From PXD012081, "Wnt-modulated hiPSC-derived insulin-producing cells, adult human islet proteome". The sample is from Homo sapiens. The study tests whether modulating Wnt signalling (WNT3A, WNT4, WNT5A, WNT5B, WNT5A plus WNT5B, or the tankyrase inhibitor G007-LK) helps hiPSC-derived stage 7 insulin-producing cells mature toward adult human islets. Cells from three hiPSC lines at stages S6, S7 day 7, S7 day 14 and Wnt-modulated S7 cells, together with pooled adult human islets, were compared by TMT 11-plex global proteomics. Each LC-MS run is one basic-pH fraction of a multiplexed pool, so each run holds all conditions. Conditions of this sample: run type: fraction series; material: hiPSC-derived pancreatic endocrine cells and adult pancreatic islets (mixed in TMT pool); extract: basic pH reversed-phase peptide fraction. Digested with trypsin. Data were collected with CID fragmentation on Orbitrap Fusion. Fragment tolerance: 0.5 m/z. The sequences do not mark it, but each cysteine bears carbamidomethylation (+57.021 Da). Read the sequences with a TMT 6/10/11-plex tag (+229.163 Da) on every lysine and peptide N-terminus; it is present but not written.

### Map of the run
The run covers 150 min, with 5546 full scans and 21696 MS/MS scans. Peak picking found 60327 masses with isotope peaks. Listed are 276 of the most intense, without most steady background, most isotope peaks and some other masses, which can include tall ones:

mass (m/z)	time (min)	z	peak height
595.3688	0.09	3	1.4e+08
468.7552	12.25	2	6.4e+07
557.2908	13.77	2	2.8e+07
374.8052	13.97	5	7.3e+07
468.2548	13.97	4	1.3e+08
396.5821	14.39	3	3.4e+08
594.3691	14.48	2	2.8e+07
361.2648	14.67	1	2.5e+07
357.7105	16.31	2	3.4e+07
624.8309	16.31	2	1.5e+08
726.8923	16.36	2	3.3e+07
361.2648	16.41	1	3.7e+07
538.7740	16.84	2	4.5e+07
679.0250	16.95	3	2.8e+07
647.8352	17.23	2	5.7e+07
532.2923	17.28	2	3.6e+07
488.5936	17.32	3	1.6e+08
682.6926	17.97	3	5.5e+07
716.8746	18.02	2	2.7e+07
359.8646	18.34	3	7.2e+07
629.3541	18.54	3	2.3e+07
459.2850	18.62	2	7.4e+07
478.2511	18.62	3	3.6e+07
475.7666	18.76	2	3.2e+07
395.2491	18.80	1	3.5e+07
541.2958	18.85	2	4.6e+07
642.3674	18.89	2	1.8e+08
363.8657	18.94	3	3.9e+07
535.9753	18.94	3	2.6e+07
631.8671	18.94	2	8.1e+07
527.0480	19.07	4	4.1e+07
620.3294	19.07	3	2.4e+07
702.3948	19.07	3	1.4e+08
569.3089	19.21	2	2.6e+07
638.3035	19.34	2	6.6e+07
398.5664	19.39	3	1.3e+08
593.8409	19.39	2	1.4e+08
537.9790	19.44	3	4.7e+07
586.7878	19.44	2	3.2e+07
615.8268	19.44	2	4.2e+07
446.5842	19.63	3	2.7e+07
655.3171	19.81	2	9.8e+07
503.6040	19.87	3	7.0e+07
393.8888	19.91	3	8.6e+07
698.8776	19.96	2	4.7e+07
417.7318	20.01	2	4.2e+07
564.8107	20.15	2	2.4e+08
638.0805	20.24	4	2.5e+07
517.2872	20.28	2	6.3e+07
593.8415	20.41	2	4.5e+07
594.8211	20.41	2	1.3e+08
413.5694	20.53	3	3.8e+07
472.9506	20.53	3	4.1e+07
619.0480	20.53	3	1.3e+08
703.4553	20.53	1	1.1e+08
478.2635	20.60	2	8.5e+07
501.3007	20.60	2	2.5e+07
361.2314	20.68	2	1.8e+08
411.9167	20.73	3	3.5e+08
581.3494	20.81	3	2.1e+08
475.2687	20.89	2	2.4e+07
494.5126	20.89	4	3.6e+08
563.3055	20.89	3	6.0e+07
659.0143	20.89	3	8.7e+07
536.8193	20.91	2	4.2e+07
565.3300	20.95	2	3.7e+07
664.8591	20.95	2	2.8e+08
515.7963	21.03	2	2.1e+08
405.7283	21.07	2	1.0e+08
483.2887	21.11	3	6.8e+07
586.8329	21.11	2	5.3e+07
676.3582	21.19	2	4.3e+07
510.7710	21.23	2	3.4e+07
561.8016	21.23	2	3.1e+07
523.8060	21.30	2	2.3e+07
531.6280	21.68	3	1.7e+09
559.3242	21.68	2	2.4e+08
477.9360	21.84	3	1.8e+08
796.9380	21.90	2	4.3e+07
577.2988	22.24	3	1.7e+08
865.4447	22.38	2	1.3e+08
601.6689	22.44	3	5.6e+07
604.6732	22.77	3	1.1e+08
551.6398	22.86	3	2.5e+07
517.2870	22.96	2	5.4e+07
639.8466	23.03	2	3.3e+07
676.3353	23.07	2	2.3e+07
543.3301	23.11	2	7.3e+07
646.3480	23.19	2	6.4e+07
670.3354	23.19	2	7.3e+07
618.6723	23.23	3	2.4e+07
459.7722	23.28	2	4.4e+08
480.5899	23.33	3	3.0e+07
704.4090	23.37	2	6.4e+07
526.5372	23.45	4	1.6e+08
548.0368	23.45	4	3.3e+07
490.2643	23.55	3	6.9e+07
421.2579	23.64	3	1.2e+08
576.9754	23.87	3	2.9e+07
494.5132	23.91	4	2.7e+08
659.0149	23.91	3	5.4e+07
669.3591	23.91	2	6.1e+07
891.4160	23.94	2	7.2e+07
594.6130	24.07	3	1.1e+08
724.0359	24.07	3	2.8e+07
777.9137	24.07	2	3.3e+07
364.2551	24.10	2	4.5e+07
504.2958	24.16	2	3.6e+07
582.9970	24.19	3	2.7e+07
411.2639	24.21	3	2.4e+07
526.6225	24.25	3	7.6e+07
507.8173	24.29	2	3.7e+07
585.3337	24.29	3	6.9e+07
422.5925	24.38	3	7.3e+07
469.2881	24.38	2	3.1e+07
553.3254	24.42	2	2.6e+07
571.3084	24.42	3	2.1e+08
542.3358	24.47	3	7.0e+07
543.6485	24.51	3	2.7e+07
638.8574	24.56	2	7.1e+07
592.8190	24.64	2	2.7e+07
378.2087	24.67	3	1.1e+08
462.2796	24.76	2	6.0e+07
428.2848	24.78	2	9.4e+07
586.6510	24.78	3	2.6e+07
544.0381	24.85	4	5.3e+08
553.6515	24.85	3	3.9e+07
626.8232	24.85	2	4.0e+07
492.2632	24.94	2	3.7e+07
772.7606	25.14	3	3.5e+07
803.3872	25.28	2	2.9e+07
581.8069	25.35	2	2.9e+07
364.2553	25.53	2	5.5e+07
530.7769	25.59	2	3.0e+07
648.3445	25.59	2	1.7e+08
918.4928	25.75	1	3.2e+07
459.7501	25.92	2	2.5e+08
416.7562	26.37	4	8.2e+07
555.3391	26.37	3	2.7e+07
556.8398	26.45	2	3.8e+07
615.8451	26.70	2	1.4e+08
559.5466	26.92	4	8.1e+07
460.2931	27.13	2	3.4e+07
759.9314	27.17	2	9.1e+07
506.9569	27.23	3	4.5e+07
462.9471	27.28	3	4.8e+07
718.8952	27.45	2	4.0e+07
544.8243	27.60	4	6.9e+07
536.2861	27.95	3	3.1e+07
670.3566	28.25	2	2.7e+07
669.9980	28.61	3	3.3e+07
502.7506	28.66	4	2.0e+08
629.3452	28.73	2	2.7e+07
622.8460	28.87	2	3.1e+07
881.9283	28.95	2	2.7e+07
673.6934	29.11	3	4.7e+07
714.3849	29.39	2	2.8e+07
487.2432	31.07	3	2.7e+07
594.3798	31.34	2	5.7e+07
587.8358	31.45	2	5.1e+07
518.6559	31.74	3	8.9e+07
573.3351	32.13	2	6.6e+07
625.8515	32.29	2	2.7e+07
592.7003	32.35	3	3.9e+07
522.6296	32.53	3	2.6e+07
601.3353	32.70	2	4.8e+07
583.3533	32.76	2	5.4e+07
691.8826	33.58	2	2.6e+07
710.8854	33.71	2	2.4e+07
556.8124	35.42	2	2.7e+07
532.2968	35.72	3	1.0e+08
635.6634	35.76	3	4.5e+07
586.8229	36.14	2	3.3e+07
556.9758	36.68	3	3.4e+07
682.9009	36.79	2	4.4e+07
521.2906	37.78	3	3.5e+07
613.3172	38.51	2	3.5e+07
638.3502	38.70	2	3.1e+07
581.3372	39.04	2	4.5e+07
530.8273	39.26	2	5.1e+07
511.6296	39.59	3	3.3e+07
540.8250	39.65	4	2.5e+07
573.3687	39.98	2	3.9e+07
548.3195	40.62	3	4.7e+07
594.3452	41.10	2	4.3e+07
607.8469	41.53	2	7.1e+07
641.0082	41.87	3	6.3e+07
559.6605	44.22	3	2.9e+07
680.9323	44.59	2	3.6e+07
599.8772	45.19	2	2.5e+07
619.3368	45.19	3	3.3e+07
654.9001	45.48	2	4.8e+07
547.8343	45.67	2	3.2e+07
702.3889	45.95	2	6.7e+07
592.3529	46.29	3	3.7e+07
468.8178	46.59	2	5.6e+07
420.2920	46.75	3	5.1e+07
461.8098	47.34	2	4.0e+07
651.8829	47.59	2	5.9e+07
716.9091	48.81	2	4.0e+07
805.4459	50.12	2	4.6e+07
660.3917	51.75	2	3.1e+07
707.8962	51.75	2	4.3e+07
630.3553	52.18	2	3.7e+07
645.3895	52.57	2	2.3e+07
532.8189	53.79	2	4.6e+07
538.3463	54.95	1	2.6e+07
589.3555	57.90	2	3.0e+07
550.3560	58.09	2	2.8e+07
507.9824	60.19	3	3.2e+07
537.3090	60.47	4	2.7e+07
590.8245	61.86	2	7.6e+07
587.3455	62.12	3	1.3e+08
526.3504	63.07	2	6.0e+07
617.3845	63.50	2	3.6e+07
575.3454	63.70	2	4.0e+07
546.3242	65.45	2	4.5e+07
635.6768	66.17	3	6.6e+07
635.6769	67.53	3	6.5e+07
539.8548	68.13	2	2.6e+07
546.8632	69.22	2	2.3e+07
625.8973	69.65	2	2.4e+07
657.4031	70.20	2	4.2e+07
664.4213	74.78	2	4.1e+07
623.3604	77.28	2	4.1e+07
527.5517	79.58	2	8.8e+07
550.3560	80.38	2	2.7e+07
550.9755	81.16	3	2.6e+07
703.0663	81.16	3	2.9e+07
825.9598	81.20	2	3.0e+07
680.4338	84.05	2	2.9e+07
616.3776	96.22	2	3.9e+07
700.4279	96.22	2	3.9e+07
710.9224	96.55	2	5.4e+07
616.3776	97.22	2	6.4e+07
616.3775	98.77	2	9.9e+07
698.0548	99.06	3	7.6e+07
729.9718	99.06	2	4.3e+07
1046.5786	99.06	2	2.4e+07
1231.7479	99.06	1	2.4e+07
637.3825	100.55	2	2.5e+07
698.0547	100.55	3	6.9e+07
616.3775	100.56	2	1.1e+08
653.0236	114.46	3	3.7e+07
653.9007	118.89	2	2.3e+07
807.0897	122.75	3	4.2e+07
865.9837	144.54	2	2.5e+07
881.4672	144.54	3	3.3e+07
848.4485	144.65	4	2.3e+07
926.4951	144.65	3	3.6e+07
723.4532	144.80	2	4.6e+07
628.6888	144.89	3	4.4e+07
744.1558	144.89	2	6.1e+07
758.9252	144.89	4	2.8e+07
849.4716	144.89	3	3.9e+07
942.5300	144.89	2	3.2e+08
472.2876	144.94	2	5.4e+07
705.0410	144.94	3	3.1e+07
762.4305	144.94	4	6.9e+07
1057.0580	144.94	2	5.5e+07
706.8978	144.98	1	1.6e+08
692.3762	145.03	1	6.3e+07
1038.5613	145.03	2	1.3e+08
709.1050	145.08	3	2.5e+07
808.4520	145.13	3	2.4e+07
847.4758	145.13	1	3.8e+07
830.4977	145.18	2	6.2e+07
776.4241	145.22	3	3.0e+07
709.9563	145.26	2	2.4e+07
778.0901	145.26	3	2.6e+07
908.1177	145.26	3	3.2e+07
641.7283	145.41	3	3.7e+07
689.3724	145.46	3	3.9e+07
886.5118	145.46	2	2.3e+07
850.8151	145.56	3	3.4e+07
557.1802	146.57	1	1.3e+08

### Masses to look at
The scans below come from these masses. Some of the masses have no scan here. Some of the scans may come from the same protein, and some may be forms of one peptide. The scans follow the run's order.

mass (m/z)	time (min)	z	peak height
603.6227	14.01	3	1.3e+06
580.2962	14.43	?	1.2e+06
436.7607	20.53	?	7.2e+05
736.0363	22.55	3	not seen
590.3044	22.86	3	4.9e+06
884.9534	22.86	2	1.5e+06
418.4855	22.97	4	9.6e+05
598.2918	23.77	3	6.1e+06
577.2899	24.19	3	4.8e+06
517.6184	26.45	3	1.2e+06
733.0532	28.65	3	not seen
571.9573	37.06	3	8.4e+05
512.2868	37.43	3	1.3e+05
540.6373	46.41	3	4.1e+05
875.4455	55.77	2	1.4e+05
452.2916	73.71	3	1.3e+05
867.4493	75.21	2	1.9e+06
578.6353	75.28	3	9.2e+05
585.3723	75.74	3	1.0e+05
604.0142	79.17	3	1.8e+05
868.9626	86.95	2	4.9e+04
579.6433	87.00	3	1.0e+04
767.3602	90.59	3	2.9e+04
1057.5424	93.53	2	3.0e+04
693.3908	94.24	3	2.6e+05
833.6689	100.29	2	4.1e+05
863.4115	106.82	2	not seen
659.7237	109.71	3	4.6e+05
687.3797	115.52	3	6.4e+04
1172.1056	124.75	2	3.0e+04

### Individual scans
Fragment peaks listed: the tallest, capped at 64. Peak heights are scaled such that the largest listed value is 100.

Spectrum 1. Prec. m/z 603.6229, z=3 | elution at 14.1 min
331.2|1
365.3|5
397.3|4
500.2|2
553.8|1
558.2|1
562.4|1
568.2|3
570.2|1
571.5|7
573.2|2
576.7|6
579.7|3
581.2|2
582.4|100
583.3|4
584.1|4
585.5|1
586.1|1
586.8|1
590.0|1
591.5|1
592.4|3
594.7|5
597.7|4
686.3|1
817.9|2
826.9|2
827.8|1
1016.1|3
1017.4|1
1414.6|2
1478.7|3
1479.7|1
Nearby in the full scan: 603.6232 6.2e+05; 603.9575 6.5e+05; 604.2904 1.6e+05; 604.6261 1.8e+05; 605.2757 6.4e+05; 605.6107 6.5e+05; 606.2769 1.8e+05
Candidate: AQAWSQDM(ox)AEDRR
Confidence: probable
Fragment annotation: y(6)++ 397.3, b(8)++ 582.4, b(11) 1478.7, precursor-H2O+++ 597.7, b(11) M+1 1479.7

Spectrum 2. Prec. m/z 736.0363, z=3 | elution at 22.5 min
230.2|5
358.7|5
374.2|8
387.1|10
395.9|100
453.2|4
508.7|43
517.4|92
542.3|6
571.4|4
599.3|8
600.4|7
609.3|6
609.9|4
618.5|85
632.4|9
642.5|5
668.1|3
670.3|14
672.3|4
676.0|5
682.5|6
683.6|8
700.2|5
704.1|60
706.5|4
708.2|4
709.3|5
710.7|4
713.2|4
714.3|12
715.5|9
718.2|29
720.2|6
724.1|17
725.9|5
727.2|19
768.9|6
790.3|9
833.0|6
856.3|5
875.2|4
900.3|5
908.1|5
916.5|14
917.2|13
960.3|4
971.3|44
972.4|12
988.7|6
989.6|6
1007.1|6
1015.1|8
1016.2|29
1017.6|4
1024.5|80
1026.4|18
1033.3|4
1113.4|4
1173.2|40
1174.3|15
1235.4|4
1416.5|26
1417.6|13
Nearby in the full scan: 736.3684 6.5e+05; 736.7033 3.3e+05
Candidate: GSPAGAWDSDQN(deam)GNSKR
Confidence: secure
Fragment annotation: y(5) 790.3, y(5)++ 395.9, y(7) 1033.3, y(7)++ 517.4, y(9) 1235.4, y(9)++ 618.5, y(11)++ 768.9, y(13)++ 833.0, y(15)++ 917.2, y(16)++ 960.3, b(5) 599.3, b(6) 670.3, b(7) 856.3, b(8) 971.3, b(10) 1173.2, b(12) 1416.5, b(16)++ 1016.2, y(9)-H2O++ 609.3, b(8) M+1 972.4, b(10) M+1 1174.3, b(12) M+1 1417.6

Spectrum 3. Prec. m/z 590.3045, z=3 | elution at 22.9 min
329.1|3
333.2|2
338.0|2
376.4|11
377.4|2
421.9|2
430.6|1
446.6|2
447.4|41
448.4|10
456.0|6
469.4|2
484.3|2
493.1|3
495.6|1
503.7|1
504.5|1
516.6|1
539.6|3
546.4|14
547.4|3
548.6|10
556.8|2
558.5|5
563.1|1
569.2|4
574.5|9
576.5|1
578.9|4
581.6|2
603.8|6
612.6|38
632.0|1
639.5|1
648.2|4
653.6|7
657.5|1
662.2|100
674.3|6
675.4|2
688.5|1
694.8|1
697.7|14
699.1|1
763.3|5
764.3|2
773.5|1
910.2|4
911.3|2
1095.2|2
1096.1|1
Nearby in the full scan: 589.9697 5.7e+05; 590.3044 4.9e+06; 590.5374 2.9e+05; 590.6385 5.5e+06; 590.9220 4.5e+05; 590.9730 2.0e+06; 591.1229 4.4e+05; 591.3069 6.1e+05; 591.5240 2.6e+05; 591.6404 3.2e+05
Candidate: EGDTMM(ox)GQQVAK
Confidence: probable
Next best: EGDTM(ox)MGQQVAK - outside chance
Fragment annotation for the leading candidate: y(1) 376.4, y(2) 447.4, y(3) 546.4, y(4) 674.3, y(4)++ 338.0, y(8)++ 569.2, b(5) 763.3, b(6) 910.2, b(6)++ 456.0, b(7)++ 484.3, b(8)++ 548.6, b(9)++ 612.6, b(10)++ 662.2, b(11)++ 697.7, y(1) M+1 377.4, y(2) M+1 448.4, y(3) M+1 547.4, y(4) M+1 675.4, b(5) M+1 764.3, b(6) M+1 911.3

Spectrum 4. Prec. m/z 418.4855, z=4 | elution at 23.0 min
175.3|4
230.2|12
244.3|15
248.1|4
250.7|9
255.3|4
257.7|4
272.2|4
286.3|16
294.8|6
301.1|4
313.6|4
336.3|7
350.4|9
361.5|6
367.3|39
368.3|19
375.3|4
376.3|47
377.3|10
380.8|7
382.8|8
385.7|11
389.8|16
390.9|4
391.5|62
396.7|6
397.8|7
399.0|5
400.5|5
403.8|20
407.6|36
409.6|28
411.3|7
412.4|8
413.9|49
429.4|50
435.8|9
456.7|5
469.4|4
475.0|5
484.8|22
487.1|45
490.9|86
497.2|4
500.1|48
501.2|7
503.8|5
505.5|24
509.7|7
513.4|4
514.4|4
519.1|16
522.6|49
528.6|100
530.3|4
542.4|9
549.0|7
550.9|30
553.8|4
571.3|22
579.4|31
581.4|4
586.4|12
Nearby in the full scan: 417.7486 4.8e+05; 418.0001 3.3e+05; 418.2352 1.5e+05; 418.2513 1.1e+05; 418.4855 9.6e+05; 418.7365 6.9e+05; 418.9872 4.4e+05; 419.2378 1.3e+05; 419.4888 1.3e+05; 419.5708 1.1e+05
Candidate: HFGQDKPMPR
Confidence: secure
Fragment annotation: y(2) 272.2, y(4) 500.1, y(4)++ 250.7, y(5)++ 429.4, y(6)++ 487.1, y(7)++ 550.9, y(8)++ 579.4, y(9)+++ 435.8, b(1) 367.3, b(3) 571.3, b(3)++ 286.3, b(4)++ 350.4, b(5)++ 407.6, b(6)++ 586.4, b(6)+++ 391.5, y(4) M+1 501.2

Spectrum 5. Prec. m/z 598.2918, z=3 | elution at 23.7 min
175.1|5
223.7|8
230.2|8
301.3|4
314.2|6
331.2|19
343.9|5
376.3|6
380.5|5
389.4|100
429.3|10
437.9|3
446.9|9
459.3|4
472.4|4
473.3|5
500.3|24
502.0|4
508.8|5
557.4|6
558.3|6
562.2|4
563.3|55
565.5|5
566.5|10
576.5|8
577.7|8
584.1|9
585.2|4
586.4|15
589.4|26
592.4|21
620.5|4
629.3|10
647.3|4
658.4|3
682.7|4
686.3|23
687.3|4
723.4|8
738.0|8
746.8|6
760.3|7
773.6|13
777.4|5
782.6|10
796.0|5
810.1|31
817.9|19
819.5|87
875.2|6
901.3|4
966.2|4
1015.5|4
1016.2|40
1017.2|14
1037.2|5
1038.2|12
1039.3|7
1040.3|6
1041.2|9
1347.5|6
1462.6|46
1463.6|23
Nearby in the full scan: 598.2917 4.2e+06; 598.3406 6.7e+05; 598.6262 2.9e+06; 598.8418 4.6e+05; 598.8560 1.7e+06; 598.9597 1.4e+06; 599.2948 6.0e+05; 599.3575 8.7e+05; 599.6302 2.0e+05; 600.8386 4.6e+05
Candidate: AQAWSQDMAEDRR
Confidence: secure
Fragment annotation: y(1) 175.1, y(2) 331.2, y(3)++ 223.7, y(6) 777.4, y(6)++ 389.4, y(7)++ 446.9, y(10)++ 647.3, y(11)++ 682.7, y(12)++ 746.8, b(1) 301.3, b(2) 429.3, b(3) 500.3, b(4) 686.3, b(5) 773.6, b(6) 901.3, b(7) 1016.2, b(7)++ 508.8, b(11) 1462.6, b(12)++ 810.1, y(2)-NH3 314.2, y(4)-H2O 557.4, y(4)-NH3 558.3, y(5)-NH3 629.3, a(3) 472.4, a(4) 658.4, precursor-H2O+++ 592.4, b(4) M+1 687.3, b(7) M+1 1017.2, b(11) M+1 1463.6

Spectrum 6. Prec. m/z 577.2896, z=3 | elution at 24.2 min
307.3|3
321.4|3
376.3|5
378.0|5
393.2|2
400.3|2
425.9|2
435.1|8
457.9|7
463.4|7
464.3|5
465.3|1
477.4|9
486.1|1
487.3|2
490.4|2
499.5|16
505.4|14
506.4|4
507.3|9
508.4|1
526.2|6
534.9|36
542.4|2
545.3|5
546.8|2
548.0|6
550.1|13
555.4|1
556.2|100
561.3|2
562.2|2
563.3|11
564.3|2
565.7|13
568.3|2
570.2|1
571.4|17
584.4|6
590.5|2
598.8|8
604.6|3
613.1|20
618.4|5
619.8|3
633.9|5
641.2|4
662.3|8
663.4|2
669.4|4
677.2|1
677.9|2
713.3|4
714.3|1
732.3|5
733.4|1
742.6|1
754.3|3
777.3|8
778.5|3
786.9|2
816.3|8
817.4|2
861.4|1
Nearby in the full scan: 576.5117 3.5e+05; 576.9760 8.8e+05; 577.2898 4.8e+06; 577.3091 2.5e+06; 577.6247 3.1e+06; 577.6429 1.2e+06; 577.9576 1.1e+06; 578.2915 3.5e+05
Candidate: YNPPDHDVVAM(ox)AR
Confidence: secure
Fragment annotation: y(5) 563.3, y(6) 662.3, y(7) 777.3, y(8)++ 457.9, b(2) 507.3, b(5) 816.3, b(6)++ 477.4, b(7)++ 534.9, b(8)++ 584.4, b(9)++ 633.9, y(5)-H2O 545.3, precursor-H2O+++ 571.4, b(2) M+1 508.4, y(5) M+1 564.3, y(6) M+1 663.4, b(5) M+1 817.4

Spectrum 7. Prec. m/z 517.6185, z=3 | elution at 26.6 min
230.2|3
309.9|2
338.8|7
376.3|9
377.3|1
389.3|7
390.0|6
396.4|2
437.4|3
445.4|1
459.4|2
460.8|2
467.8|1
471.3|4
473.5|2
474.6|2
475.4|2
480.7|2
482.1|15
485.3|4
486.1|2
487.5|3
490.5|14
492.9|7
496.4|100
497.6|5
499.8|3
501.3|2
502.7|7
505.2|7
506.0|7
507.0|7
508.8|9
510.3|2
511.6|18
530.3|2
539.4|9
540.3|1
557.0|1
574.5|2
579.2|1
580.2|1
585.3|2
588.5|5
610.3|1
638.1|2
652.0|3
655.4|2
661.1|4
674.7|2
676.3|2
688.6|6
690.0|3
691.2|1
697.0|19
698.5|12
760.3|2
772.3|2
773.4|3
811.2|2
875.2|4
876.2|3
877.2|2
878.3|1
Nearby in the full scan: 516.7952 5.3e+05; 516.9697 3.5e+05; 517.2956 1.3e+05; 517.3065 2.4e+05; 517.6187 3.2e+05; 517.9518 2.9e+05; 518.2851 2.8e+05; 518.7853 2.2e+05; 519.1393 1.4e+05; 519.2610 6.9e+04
Candidate: LQM(ox)AADHYK
Confidence: secure
Fragment annotation: y(1) 376.3, y(2) 539.4, y(4)++ 396.4, b(2) 471.3, precursor-H2O+++ 511.6, y(1) M+1 377.3, y(2) M+1 540.3

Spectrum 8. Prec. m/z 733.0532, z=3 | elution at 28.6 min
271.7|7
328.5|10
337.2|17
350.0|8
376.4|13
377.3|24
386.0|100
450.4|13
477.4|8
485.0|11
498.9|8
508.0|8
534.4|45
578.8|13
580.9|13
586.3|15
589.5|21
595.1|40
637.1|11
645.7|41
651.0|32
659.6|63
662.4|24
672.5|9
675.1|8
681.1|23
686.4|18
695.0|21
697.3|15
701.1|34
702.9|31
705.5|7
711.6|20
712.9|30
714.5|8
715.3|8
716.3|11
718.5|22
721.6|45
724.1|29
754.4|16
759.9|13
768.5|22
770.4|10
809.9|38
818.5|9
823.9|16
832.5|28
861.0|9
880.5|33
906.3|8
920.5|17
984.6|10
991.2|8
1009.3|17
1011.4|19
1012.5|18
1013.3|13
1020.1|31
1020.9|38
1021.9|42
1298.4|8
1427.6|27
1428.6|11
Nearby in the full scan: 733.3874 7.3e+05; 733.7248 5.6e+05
Candidate: RRLDECEEAFQGTK
Confidence: secure
Fragment annotation: y(1) 376.4, y(2) 477.4, y(3) 534.4, y(4) 662.4, y(6) 880.5, y(9) 1298.4, y(10) 1427.6, y(10)++ 714.5, y(13)++ 906.3, b(2)++ 271.7, b(3)++ 328.5, b(4) 770.4, b(4)++ 386.0, b(5)++ 450.4, b(7)++ 595.1, b(8)++ 659.6, b(9)++ 695.0, b(10)++ 768.5, b(11)++ 832.5, b(12)++ 861.0, y(10)-H2O++ 705.5, y(10) M+1 1428.6

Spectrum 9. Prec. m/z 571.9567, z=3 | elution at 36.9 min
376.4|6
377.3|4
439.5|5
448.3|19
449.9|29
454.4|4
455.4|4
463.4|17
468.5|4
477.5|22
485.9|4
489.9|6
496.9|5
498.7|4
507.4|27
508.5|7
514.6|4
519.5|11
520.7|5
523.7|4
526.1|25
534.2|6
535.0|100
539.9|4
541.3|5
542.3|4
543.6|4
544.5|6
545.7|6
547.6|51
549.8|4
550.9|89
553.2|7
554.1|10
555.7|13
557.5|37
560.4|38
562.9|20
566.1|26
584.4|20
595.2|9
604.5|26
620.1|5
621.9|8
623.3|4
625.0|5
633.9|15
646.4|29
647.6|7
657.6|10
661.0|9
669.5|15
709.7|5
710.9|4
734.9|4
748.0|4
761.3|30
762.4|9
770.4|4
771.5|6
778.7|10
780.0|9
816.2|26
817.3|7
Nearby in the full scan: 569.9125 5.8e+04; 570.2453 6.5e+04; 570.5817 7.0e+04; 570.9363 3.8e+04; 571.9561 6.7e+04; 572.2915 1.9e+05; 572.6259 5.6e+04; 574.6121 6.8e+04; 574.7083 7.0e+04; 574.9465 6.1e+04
Against scan 6, the neutral mass is about 16.00 Da lighter. Recurring here: that scan's b(6)++, b(7)++, b(8)++ and b(9)++. Moved by the same mass, divided by the ion's charge: that scan's y(5) to 547.6, y(6) to 646.4, y(7) to 761.3, y(8)++ to 449.9.
Candidate: YNPPDHDVVAMAR
Confidence: secure
Fragment annotation: y(4) 448.3, y(5) 547.6, y(6) 646.4, y(7) 761.3, y(8)++ 449.9, y(10)++ 555.7, b(6)++ 477.5, b(7)++ 535.0, b(8)++ 584.4, b(9)++ 633.9, b(10)++ 669.5, b(2) or y(9)++ 507.4, y(11)++ or b(3) 604.5, precursor-H2O+++ 566.1, y(6) M+1 647.6, y(7) M+1 762.4

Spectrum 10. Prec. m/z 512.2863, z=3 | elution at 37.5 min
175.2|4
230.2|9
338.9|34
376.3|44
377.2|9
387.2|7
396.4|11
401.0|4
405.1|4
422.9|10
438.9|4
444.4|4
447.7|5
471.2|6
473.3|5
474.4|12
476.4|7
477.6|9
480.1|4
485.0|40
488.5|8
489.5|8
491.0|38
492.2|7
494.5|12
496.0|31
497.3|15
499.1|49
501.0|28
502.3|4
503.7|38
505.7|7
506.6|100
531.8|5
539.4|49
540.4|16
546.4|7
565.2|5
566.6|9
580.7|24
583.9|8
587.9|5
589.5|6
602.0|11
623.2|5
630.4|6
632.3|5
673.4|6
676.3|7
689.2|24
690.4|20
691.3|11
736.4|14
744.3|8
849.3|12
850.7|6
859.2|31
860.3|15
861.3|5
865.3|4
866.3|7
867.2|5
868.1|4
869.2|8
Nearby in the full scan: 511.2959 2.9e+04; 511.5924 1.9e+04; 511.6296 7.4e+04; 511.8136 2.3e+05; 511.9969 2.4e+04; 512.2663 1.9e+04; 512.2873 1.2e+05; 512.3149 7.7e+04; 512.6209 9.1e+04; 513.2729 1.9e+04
Compared with scan 7, the neutral mass is about 16.00 Da lighter. Shared peaks include that scan's b(2), y(1), y(2) and y(4)++.
Candidate: LQMAADHYK
Confidence: secure
Fragment annotation: y(1) 376.3, y(2) 539.4, y(3) 676.3, y(3)++ 338.9, y(4)++ 396.4, b(2) 471.2, b(4) 673.4, b(5) 744.3, b(6) 859.2, b(7)++ 499.1, b(8)++ 580.7, y(5)-H2O++ 422.9, precursor-H2O+++ 506.6, y(1) M+1 377.2, y(2) M+1 540.4, b(6) M+1 860.3

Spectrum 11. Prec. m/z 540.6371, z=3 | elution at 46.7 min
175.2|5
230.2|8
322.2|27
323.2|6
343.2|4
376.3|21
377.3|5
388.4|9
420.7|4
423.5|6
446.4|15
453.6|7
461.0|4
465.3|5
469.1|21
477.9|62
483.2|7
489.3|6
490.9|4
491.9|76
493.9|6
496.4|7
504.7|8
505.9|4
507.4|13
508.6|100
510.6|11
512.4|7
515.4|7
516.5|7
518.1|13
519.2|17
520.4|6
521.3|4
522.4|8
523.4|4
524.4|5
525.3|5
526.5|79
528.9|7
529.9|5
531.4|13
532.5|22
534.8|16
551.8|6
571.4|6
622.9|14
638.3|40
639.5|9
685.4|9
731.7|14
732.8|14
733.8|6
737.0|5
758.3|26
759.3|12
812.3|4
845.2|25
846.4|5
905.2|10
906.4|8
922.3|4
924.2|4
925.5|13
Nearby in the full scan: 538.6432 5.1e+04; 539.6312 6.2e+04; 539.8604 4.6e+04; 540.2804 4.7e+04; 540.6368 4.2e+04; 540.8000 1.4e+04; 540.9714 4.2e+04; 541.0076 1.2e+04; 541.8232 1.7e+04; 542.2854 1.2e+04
Candidate: DLINCHVYK
Confidence: probable
Fragment annotation: y(1) 376.3, y(6)++ 525.3, b(3) 571.4, b(4) 685.4, b(4)++ 343.2, b(5) 845.2, b(6)++ 491.9, b(8)++ 622.9, b(7)-H2O++ 532.5, y(4)++ or y(7)+++ 388.4, y(3) or y(8)++ 638.3, precursor-H2O+++ 534.8, y(1) M+1 377.3, b(5) M+1 846.4

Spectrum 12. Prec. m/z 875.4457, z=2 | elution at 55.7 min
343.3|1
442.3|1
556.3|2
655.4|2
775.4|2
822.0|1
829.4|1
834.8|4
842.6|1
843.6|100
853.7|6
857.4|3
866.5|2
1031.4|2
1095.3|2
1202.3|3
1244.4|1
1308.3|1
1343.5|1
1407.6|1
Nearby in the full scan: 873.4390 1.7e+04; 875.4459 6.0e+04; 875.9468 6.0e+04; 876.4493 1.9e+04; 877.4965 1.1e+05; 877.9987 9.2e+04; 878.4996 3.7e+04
Candidate: LVNVSSMGGGAPM(ox)ER
Confidence: favoured
Next best: LVNVSSM(ox)GGGAPMER - outside chance
Fragment annotation for the leading candidate: y(11) 1095.3, b(3) 556.3, b(4) 655.4, b(11) 1202.3, precursor-H2O++ 866.5

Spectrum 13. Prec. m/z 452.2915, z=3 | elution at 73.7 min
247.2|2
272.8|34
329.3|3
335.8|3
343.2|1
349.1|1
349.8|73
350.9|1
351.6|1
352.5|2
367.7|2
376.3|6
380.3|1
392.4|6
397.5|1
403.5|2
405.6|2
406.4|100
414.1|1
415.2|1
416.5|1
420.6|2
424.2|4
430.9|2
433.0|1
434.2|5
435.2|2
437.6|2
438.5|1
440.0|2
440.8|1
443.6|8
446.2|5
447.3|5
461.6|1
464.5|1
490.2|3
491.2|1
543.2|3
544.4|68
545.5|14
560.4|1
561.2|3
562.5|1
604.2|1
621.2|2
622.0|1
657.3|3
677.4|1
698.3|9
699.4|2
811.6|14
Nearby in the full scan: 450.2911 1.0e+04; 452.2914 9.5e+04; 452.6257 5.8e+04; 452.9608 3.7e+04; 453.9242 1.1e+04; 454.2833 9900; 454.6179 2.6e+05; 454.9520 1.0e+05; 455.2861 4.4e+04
Candidate: unidentified

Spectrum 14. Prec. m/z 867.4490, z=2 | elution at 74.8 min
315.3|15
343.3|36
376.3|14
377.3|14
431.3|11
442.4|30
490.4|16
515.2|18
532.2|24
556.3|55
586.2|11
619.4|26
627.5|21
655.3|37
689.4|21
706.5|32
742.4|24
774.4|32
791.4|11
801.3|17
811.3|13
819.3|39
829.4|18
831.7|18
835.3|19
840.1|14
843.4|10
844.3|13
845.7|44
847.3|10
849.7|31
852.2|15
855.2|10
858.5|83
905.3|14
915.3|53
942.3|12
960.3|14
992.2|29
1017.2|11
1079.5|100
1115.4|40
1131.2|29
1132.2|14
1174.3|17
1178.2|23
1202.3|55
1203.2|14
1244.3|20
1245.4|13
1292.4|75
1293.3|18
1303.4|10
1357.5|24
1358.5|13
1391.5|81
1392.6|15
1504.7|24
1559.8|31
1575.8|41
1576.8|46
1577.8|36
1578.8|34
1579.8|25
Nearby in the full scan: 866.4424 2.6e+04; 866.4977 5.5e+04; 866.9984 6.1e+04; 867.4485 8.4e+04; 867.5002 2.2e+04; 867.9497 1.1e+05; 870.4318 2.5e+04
Candidate: LVNVSSMGGGAPMER
Confidence: secure
Fragment annotation: y(4) 532.2, y(8) 774.4, y(9) 905.3, y(10) 992.2, y(11) 1079.5, y(12) 1178.2, y(13) 1292.4, y(14) 1391.5, b(1) 343.3, b(2) 442.4, b(3) 556.3, b(4) 655.3, b(5) 742.4, b(6) 829.4, b(7) 960.3, b(14) 1559.8, y(4)-NH3 515.2, y(5)-NH3 586.2, b(6)-H2O 811.3, b(7)-H2O 942.3, a(1) 315.3, a(4) 627.5, a(6) 801.3, precursor-H2O++ 858.5, y(13) M+1 1293.3, y(14) M+1 1392.6

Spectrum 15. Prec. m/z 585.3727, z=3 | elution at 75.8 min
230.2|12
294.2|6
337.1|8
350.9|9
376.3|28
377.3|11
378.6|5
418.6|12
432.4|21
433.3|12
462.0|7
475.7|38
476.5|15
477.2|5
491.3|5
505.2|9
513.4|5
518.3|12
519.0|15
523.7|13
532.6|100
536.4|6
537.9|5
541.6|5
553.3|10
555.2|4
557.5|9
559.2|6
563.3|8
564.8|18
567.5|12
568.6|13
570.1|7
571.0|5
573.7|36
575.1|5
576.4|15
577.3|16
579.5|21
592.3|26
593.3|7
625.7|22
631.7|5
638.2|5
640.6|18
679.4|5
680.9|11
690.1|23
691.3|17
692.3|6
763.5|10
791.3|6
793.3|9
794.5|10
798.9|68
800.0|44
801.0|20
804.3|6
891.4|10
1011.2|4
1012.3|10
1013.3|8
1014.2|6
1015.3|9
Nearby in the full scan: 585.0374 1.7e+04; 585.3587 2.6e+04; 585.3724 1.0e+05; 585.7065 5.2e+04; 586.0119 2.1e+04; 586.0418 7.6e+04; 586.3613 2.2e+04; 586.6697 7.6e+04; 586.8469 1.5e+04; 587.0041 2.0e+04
Candidate: KLYSLVSEK
Confidence: secure
Fragment annotation: y(1) 376.3, y(2) 505.2, y(3) 592.3, y(5) 804.3, y(6) 891.4, b(1)++ 294.2, b(2)++ 350.9, b(3)++ 432.4, b(4)++ 475.7, b(5)++ 532.6, b(7)++ 625.7, b(8)++ 690.1, b(8)-H2O++ 680.9, precursor-H2O+++ 579.5, y(3) M+1 593.3

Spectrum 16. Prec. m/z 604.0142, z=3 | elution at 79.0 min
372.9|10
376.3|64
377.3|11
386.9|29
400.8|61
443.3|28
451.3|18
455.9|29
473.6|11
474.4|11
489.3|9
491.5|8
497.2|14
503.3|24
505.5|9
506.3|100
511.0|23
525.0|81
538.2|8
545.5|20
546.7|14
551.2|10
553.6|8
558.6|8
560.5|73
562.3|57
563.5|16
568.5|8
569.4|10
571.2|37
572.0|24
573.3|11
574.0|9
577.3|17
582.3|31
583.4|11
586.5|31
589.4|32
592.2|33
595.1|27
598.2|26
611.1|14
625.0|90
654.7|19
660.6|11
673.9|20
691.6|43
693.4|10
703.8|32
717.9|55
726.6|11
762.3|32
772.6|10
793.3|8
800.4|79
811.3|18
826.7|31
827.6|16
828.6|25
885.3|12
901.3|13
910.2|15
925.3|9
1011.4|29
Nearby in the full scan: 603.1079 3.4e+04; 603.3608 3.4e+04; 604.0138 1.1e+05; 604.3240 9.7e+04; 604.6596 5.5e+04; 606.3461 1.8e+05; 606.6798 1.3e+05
Candidate: RSGLELYAEWK
Confidence: secure
Fragment annotation: y(1) 376.3, y(2) 562.3, y(3) 691.6, y(4) 762.3, b(5) 772.6, b(5)++ 386.9, b(6)++ 443.3, b(7)++ 525.0, b(8)++ 560.5, b(9)++ 625.0, b(10)++ 717.9, precursor-H2O+++ 598.2, y(1) M+1 377.3, y(2) M+1 563.5

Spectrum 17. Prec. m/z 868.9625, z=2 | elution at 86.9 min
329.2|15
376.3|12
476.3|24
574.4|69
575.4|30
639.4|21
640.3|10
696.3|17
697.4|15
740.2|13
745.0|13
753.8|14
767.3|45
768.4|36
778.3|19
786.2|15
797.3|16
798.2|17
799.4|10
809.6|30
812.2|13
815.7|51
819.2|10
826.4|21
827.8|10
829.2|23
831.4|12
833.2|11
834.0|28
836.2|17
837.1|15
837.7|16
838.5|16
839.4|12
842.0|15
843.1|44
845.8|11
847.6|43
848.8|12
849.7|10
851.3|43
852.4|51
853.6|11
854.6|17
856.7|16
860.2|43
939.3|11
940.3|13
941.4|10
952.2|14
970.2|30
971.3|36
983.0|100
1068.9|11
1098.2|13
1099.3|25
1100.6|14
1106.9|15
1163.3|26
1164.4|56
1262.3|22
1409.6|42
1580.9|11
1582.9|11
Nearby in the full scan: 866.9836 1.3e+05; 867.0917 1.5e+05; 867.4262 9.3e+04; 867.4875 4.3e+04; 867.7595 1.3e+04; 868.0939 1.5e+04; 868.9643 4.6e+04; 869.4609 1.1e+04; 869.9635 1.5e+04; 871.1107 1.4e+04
Candidate: VFYGAPSPDGALGTR
Confidence: secure
Fragment annotation: y(6) 574.4, y(8) 786.2, y(10) 970.2, b(1) 329.2, b(2) 476.3, b(3) 639.4, b(4) 696.3, b(5) 767.3, precursor-H2O++ 860.2, y(6) M+1 575.4, b(3) M+1 640.3

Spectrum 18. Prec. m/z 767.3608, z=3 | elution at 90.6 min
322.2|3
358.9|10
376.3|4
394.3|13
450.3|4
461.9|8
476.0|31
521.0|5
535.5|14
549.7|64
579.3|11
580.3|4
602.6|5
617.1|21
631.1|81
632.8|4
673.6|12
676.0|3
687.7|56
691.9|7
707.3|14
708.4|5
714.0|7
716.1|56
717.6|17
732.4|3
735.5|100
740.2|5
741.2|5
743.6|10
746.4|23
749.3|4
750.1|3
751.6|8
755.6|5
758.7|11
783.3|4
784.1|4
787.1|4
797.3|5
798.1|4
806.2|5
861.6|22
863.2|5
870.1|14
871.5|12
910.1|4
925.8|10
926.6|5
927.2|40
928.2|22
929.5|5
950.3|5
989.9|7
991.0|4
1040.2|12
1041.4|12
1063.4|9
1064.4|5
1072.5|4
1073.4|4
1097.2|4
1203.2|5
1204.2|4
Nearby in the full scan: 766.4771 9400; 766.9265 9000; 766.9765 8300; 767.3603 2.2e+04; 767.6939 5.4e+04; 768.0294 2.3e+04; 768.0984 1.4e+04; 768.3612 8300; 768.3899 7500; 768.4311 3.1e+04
Candidate: FSHDAYFYLGYQEQM(ox)R
Confidence: secure
Fragment annotation: y(4) 579.3, y(6) 870.1, y(7) 927.2, y(8) 1040.2, y(9) 1203.2, b(4)++ 358.9, b(5) 787.1, b(5)++ 394.3, b(6) 950.3, b(6)++ 476.0, b(7)++ 549.7, b(8)++ 631.1, b(9)++ 687.7, b(11)++ 797.3, b(12)++ 861.6, b(13)++ 925.8, b(14)++ 989.9, b(15)++ 1063.4, b(4) or b(10)++ 716.1, y(4) M+1 580.3, y(7) M+1 928.2, y(9) M+1 1204.2

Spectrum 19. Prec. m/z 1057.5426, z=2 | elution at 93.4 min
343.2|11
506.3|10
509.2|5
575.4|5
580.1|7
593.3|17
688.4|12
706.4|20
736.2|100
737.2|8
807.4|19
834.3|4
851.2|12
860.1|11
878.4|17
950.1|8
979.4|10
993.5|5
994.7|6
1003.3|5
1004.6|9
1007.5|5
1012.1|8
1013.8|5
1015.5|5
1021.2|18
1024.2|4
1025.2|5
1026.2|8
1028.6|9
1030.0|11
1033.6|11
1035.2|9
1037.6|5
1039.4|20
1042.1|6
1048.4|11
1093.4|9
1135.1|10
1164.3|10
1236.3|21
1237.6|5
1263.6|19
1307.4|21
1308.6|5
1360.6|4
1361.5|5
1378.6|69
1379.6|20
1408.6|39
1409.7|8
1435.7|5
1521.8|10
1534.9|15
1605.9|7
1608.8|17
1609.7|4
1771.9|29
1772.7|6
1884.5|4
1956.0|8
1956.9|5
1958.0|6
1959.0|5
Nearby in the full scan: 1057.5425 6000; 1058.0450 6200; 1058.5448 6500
Candidate: IYSITATNAVDGVASSCR
Confidence: secure
Fragment annotation: y(4) 509.2, y(5) 580.1, y(7) 736.2, y(8) 851.2, y(10) 1021.2, y(11) 1135.1, y(12) 1236.3, y(13) 1307.4, y(14) 1408.6, y(15) 1521.8, y(16) 1608.8, y(17) 1771.9, b(1) 343.2, b(2) 506.3, b(3) 593.3, b(4) 706.4, b(5) 807.4, b(6) 878.4, b(7) 979.4, b(8) 1093.4, b(9) 1164.3, b(10) 1263.6, b(11) 1378.6, b(12) 1435.7, b(13) 1534.9, b(14) 1605.9, y(8)-NH3 834.3, y(10)-H2O 1003.3, b(3)-H2O 575.4, b(4)-H2O 688.4, b(11)-H2O 1360.6, b(11)-NH3 1361.5, precursor-H2O++ 1048.4, y(7) M+1 737.2, y(13) M+1 1308.6, b(11) M+1 1379.6, y(14) M+1 1409.7, y(16) M+1 1609.7, y(17) M+1 1772.7

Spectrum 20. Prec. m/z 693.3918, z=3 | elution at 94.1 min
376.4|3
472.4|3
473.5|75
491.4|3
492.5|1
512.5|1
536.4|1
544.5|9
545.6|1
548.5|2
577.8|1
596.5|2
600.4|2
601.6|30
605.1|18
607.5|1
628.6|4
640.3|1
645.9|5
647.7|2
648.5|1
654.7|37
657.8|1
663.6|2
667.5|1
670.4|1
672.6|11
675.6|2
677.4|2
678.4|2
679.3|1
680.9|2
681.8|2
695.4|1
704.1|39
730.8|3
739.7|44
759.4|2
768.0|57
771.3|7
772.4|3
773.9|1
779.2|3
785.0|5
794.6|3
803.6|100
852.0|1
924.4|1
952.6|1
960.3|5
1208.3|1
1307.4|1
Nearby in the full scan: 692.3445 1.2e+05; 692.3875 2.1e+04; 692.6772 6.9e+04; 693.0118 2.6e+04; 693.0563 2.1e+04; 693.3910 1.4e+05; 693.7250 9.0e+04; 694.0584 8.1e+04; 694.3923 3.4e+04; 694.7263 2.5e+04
Candidate: EM(ox)SSSTLNLVVAGAPK
Confidence: secure
Fragment annotation: y(1) 376.4, y(2) 473.5, y(3) 544.5, y(4) 601.6, y(5) 672.6, b(7)++ 491.4, b(8)++ 548.5, b(9)++ 605.1, b(10)++ 654.7, b(11)++ 704.1, b(12)++ 739.7, b(13)++ 768.0, b(14)++ 803.6, b(14)-H2O++ 794.6, y(3) M+1 545.6

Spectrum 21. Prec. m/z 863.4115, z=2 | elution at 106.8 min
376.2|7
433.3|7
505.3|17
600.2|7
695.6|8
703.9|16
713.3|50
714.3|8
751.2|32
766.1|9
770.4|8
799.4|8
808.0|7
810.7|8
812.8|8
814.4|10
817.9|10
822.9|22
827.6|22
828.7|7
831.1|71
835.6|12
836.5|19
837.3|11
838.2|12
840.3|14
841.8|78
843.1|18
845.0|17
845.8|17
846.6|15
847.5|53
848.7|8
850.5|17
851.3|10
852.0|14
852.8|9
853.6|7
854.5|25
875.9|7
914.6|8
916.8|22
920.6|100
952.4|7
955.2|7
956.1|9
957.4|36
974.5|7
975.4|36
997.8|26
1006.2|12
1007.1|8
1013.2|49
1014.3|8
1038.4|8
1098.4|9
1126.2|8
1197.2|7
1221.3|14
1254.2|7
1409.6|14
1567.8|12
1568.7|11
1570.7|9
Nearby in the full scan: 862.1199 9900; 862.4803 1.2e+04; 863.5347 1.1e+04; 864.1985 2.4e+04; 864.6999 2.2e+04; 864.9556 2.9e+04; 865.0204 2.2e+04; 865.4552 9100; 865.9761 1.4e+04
Candidate: CDMDFDIAGPSIR
Confidence: secure
Fragment annotation: y(6) 600.2, y(7) 713.3, y(9) 975.4, y(11) 1221.3, b(2) 505.3, b(4) 751.2, b(6) 1013.2, b(7) 1126.2, b(8) 1197.2, a(7) 1098.4, precursor-H2O++ 854.5, y(7) M+1 714.3, b(6) M+1 1014.3

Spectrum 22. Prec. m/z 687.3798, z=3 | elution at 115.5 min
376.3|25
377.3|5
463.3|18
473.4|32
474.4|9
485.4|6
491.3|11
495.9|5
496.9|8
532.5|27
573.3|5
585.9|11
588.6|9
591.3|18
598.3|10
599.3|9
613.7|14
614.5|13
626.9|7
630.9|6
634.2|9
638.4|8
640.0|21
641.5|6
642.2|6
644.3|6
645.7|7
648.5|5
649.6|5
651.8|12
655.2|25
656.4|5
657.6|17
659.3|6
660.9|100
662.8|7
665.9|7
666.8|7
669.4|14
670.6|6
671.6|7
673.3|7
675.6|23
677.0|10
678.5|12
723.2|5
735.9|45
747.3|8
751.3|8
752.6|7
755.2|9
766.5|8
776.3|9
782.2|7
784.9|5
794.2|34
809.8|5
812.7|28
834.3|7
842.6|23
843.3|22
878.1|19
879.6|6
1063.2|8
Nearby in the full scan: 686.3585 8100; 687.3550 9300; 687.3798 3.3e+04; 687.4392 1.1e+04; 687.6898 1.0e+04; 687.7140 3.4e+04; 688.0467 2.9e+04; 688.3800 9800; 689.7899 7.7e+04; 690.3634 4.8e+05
Candidate: QFGGM(ox)LLAYSGVQSK
Confidence: probable
Fragment annotation: y(1) 376.3, y(2) 463.3, y(5) 747.3, b(5) 766.5, b(6) 879.6, b(7)++ 496.9, b(8)++ 532.5, b(9)++ 613.7, b(10)++ 657.6, b(12)++ 735.9, y(3)-H2O 573.3, b(11)-H2O++ 677.0, y(3) or y(9)++ 591.3, y(1) M+1 377.3

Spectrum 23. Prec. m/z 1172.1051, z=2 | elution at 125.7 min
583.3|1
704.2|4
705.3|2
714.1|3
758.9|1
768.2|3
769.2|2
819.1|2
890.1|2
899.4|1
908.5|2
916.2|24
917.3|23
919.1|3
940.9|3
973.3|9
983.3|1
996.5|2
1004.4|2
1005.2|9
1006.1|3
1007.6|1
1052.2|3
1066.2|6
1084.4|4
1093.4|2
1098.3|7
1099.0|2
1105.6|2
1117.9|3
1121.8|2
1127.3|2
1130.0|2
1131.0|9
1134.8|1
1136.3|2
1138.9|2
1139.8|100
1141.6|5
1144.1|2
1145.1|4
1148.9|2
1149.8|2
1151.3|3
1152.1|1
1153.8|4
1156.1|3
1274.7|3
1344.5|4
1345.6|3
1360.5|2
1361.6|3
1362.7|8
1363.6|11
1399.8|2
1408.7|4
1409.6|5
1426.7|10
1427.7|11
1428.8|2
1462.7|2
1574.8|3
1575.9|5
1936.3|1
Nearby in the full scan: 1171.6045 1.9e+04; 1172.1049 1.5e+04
Candidate: IM(ox)YDLTSKPPGTTEWE with an M+1 precursor
Confidence: secure
Fragment annotation: y(7) 819.1, y(8) 916.2, y(10) 1360.5, y(12) 1574.8, b(4) 768.2, b(8) 1426.7, b(14)++ 1005.2, y(6)-H2O 704.2, b(8)-H2O 1408.7, b(8)-NH3 1409.6, y(6)-H2O M+1 705.3

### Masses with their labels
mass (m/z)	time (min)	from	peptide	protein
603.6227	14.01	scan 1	AQAWSQDM(ox)AEDRR	CUL7
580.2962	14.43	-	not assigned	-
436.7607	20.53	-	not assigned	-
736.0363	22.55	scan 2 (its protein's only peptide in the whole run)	GSPAGAWDSDQN(deam)GNSKR	VWA5B2 (rests on one peptide)
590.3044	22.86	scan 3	EGDTMM(ox)GQQVAK (site uncertain)	PTGR1
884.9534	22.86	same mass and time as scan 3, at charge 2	EGDTMM(ox)GQQVAK (site uncertain)	PTGR1
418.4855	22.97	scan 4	HFGQDKPMPR	HSD17B2
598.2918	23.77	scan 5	AQAWSQDMAEDRR	CUL7
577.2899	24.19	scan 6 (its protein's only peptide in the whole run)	YNPPDHDVVAM(ox)AR	BRD2 (rests on one peptide)
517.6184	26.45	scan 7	LQM(ox)AADHYK	TAX1BP1
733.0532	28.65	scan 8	RRLDECEEAFQGTK	PSME3
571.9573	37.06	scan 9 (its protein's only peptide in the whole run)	YNPPDHDVVAMAR	BRD2 (rests on one peptide)
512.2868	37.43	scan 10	LQMAADHYK	TAX1BP1
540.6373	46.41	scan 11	DLINCHVYK	CUL7
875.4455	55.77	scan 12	LVNVSSMGGGAPM(ox)ER (site uncertain)	HSD17B2
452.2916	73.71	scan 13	not assigned	-
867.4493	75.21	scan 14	LVNVSSMGGGAPMER	HSD17B2
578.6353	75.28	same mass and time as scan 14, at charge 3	LVNVSSMGGGAPMER	HSD17B2
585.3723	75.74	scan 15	KLYSLVSEK	IFT81
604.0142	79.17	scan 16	RSGLELYAEWK	POLR2A
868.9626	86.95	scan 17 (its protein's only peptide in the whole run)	VFYGAPSPDGALGTR	ADAT3 (rests on one peptide)
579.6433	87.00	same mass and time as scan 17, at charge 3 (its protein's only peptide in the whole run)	VFYGAPSPDGALGTR	ADAT3 (rests on one peptide)
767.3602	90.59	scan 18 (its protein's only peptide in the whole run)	FSHDAYFYLGYQEQM(ox)R	TTC38 (rests on one peptide)
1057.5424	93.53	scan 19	IYSITATNAVDGVASSCR	ELAPOR2
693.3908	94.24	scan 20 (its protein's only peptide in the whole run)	EM(ox)SSSTLNLVVAGAPK	PNPT1 (rests on one peptide)
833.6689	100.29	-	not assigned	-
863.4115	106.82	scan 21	CDMDFDIAGPSIR	VDAC1
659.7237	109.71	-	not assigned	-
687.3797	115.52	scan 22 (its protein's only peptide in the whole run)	QFGGM(ox)LLAYSGVQSK	MICU1 (rests on one peptide)
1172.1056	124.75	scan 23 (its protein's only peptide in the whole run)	IM(ox)YDLTSKPPGTTEWE with an M+1 precursor	GMPS (rests on one peptide)

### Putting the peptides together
- Scans 1, 5 and 11: 2 peptides of Cullin-7 (CUL7, Q14999). These scans cover residues 558-566 and 993-1005 of its 1698 residues.
- Scans 4, 12 and 14: 2 peptides of 17-beta-hydroxysteroid dehydrogenase type 2 (HSD17B2, P37059). These scans cover residues 214-228 and 366-375 of its 387 residues.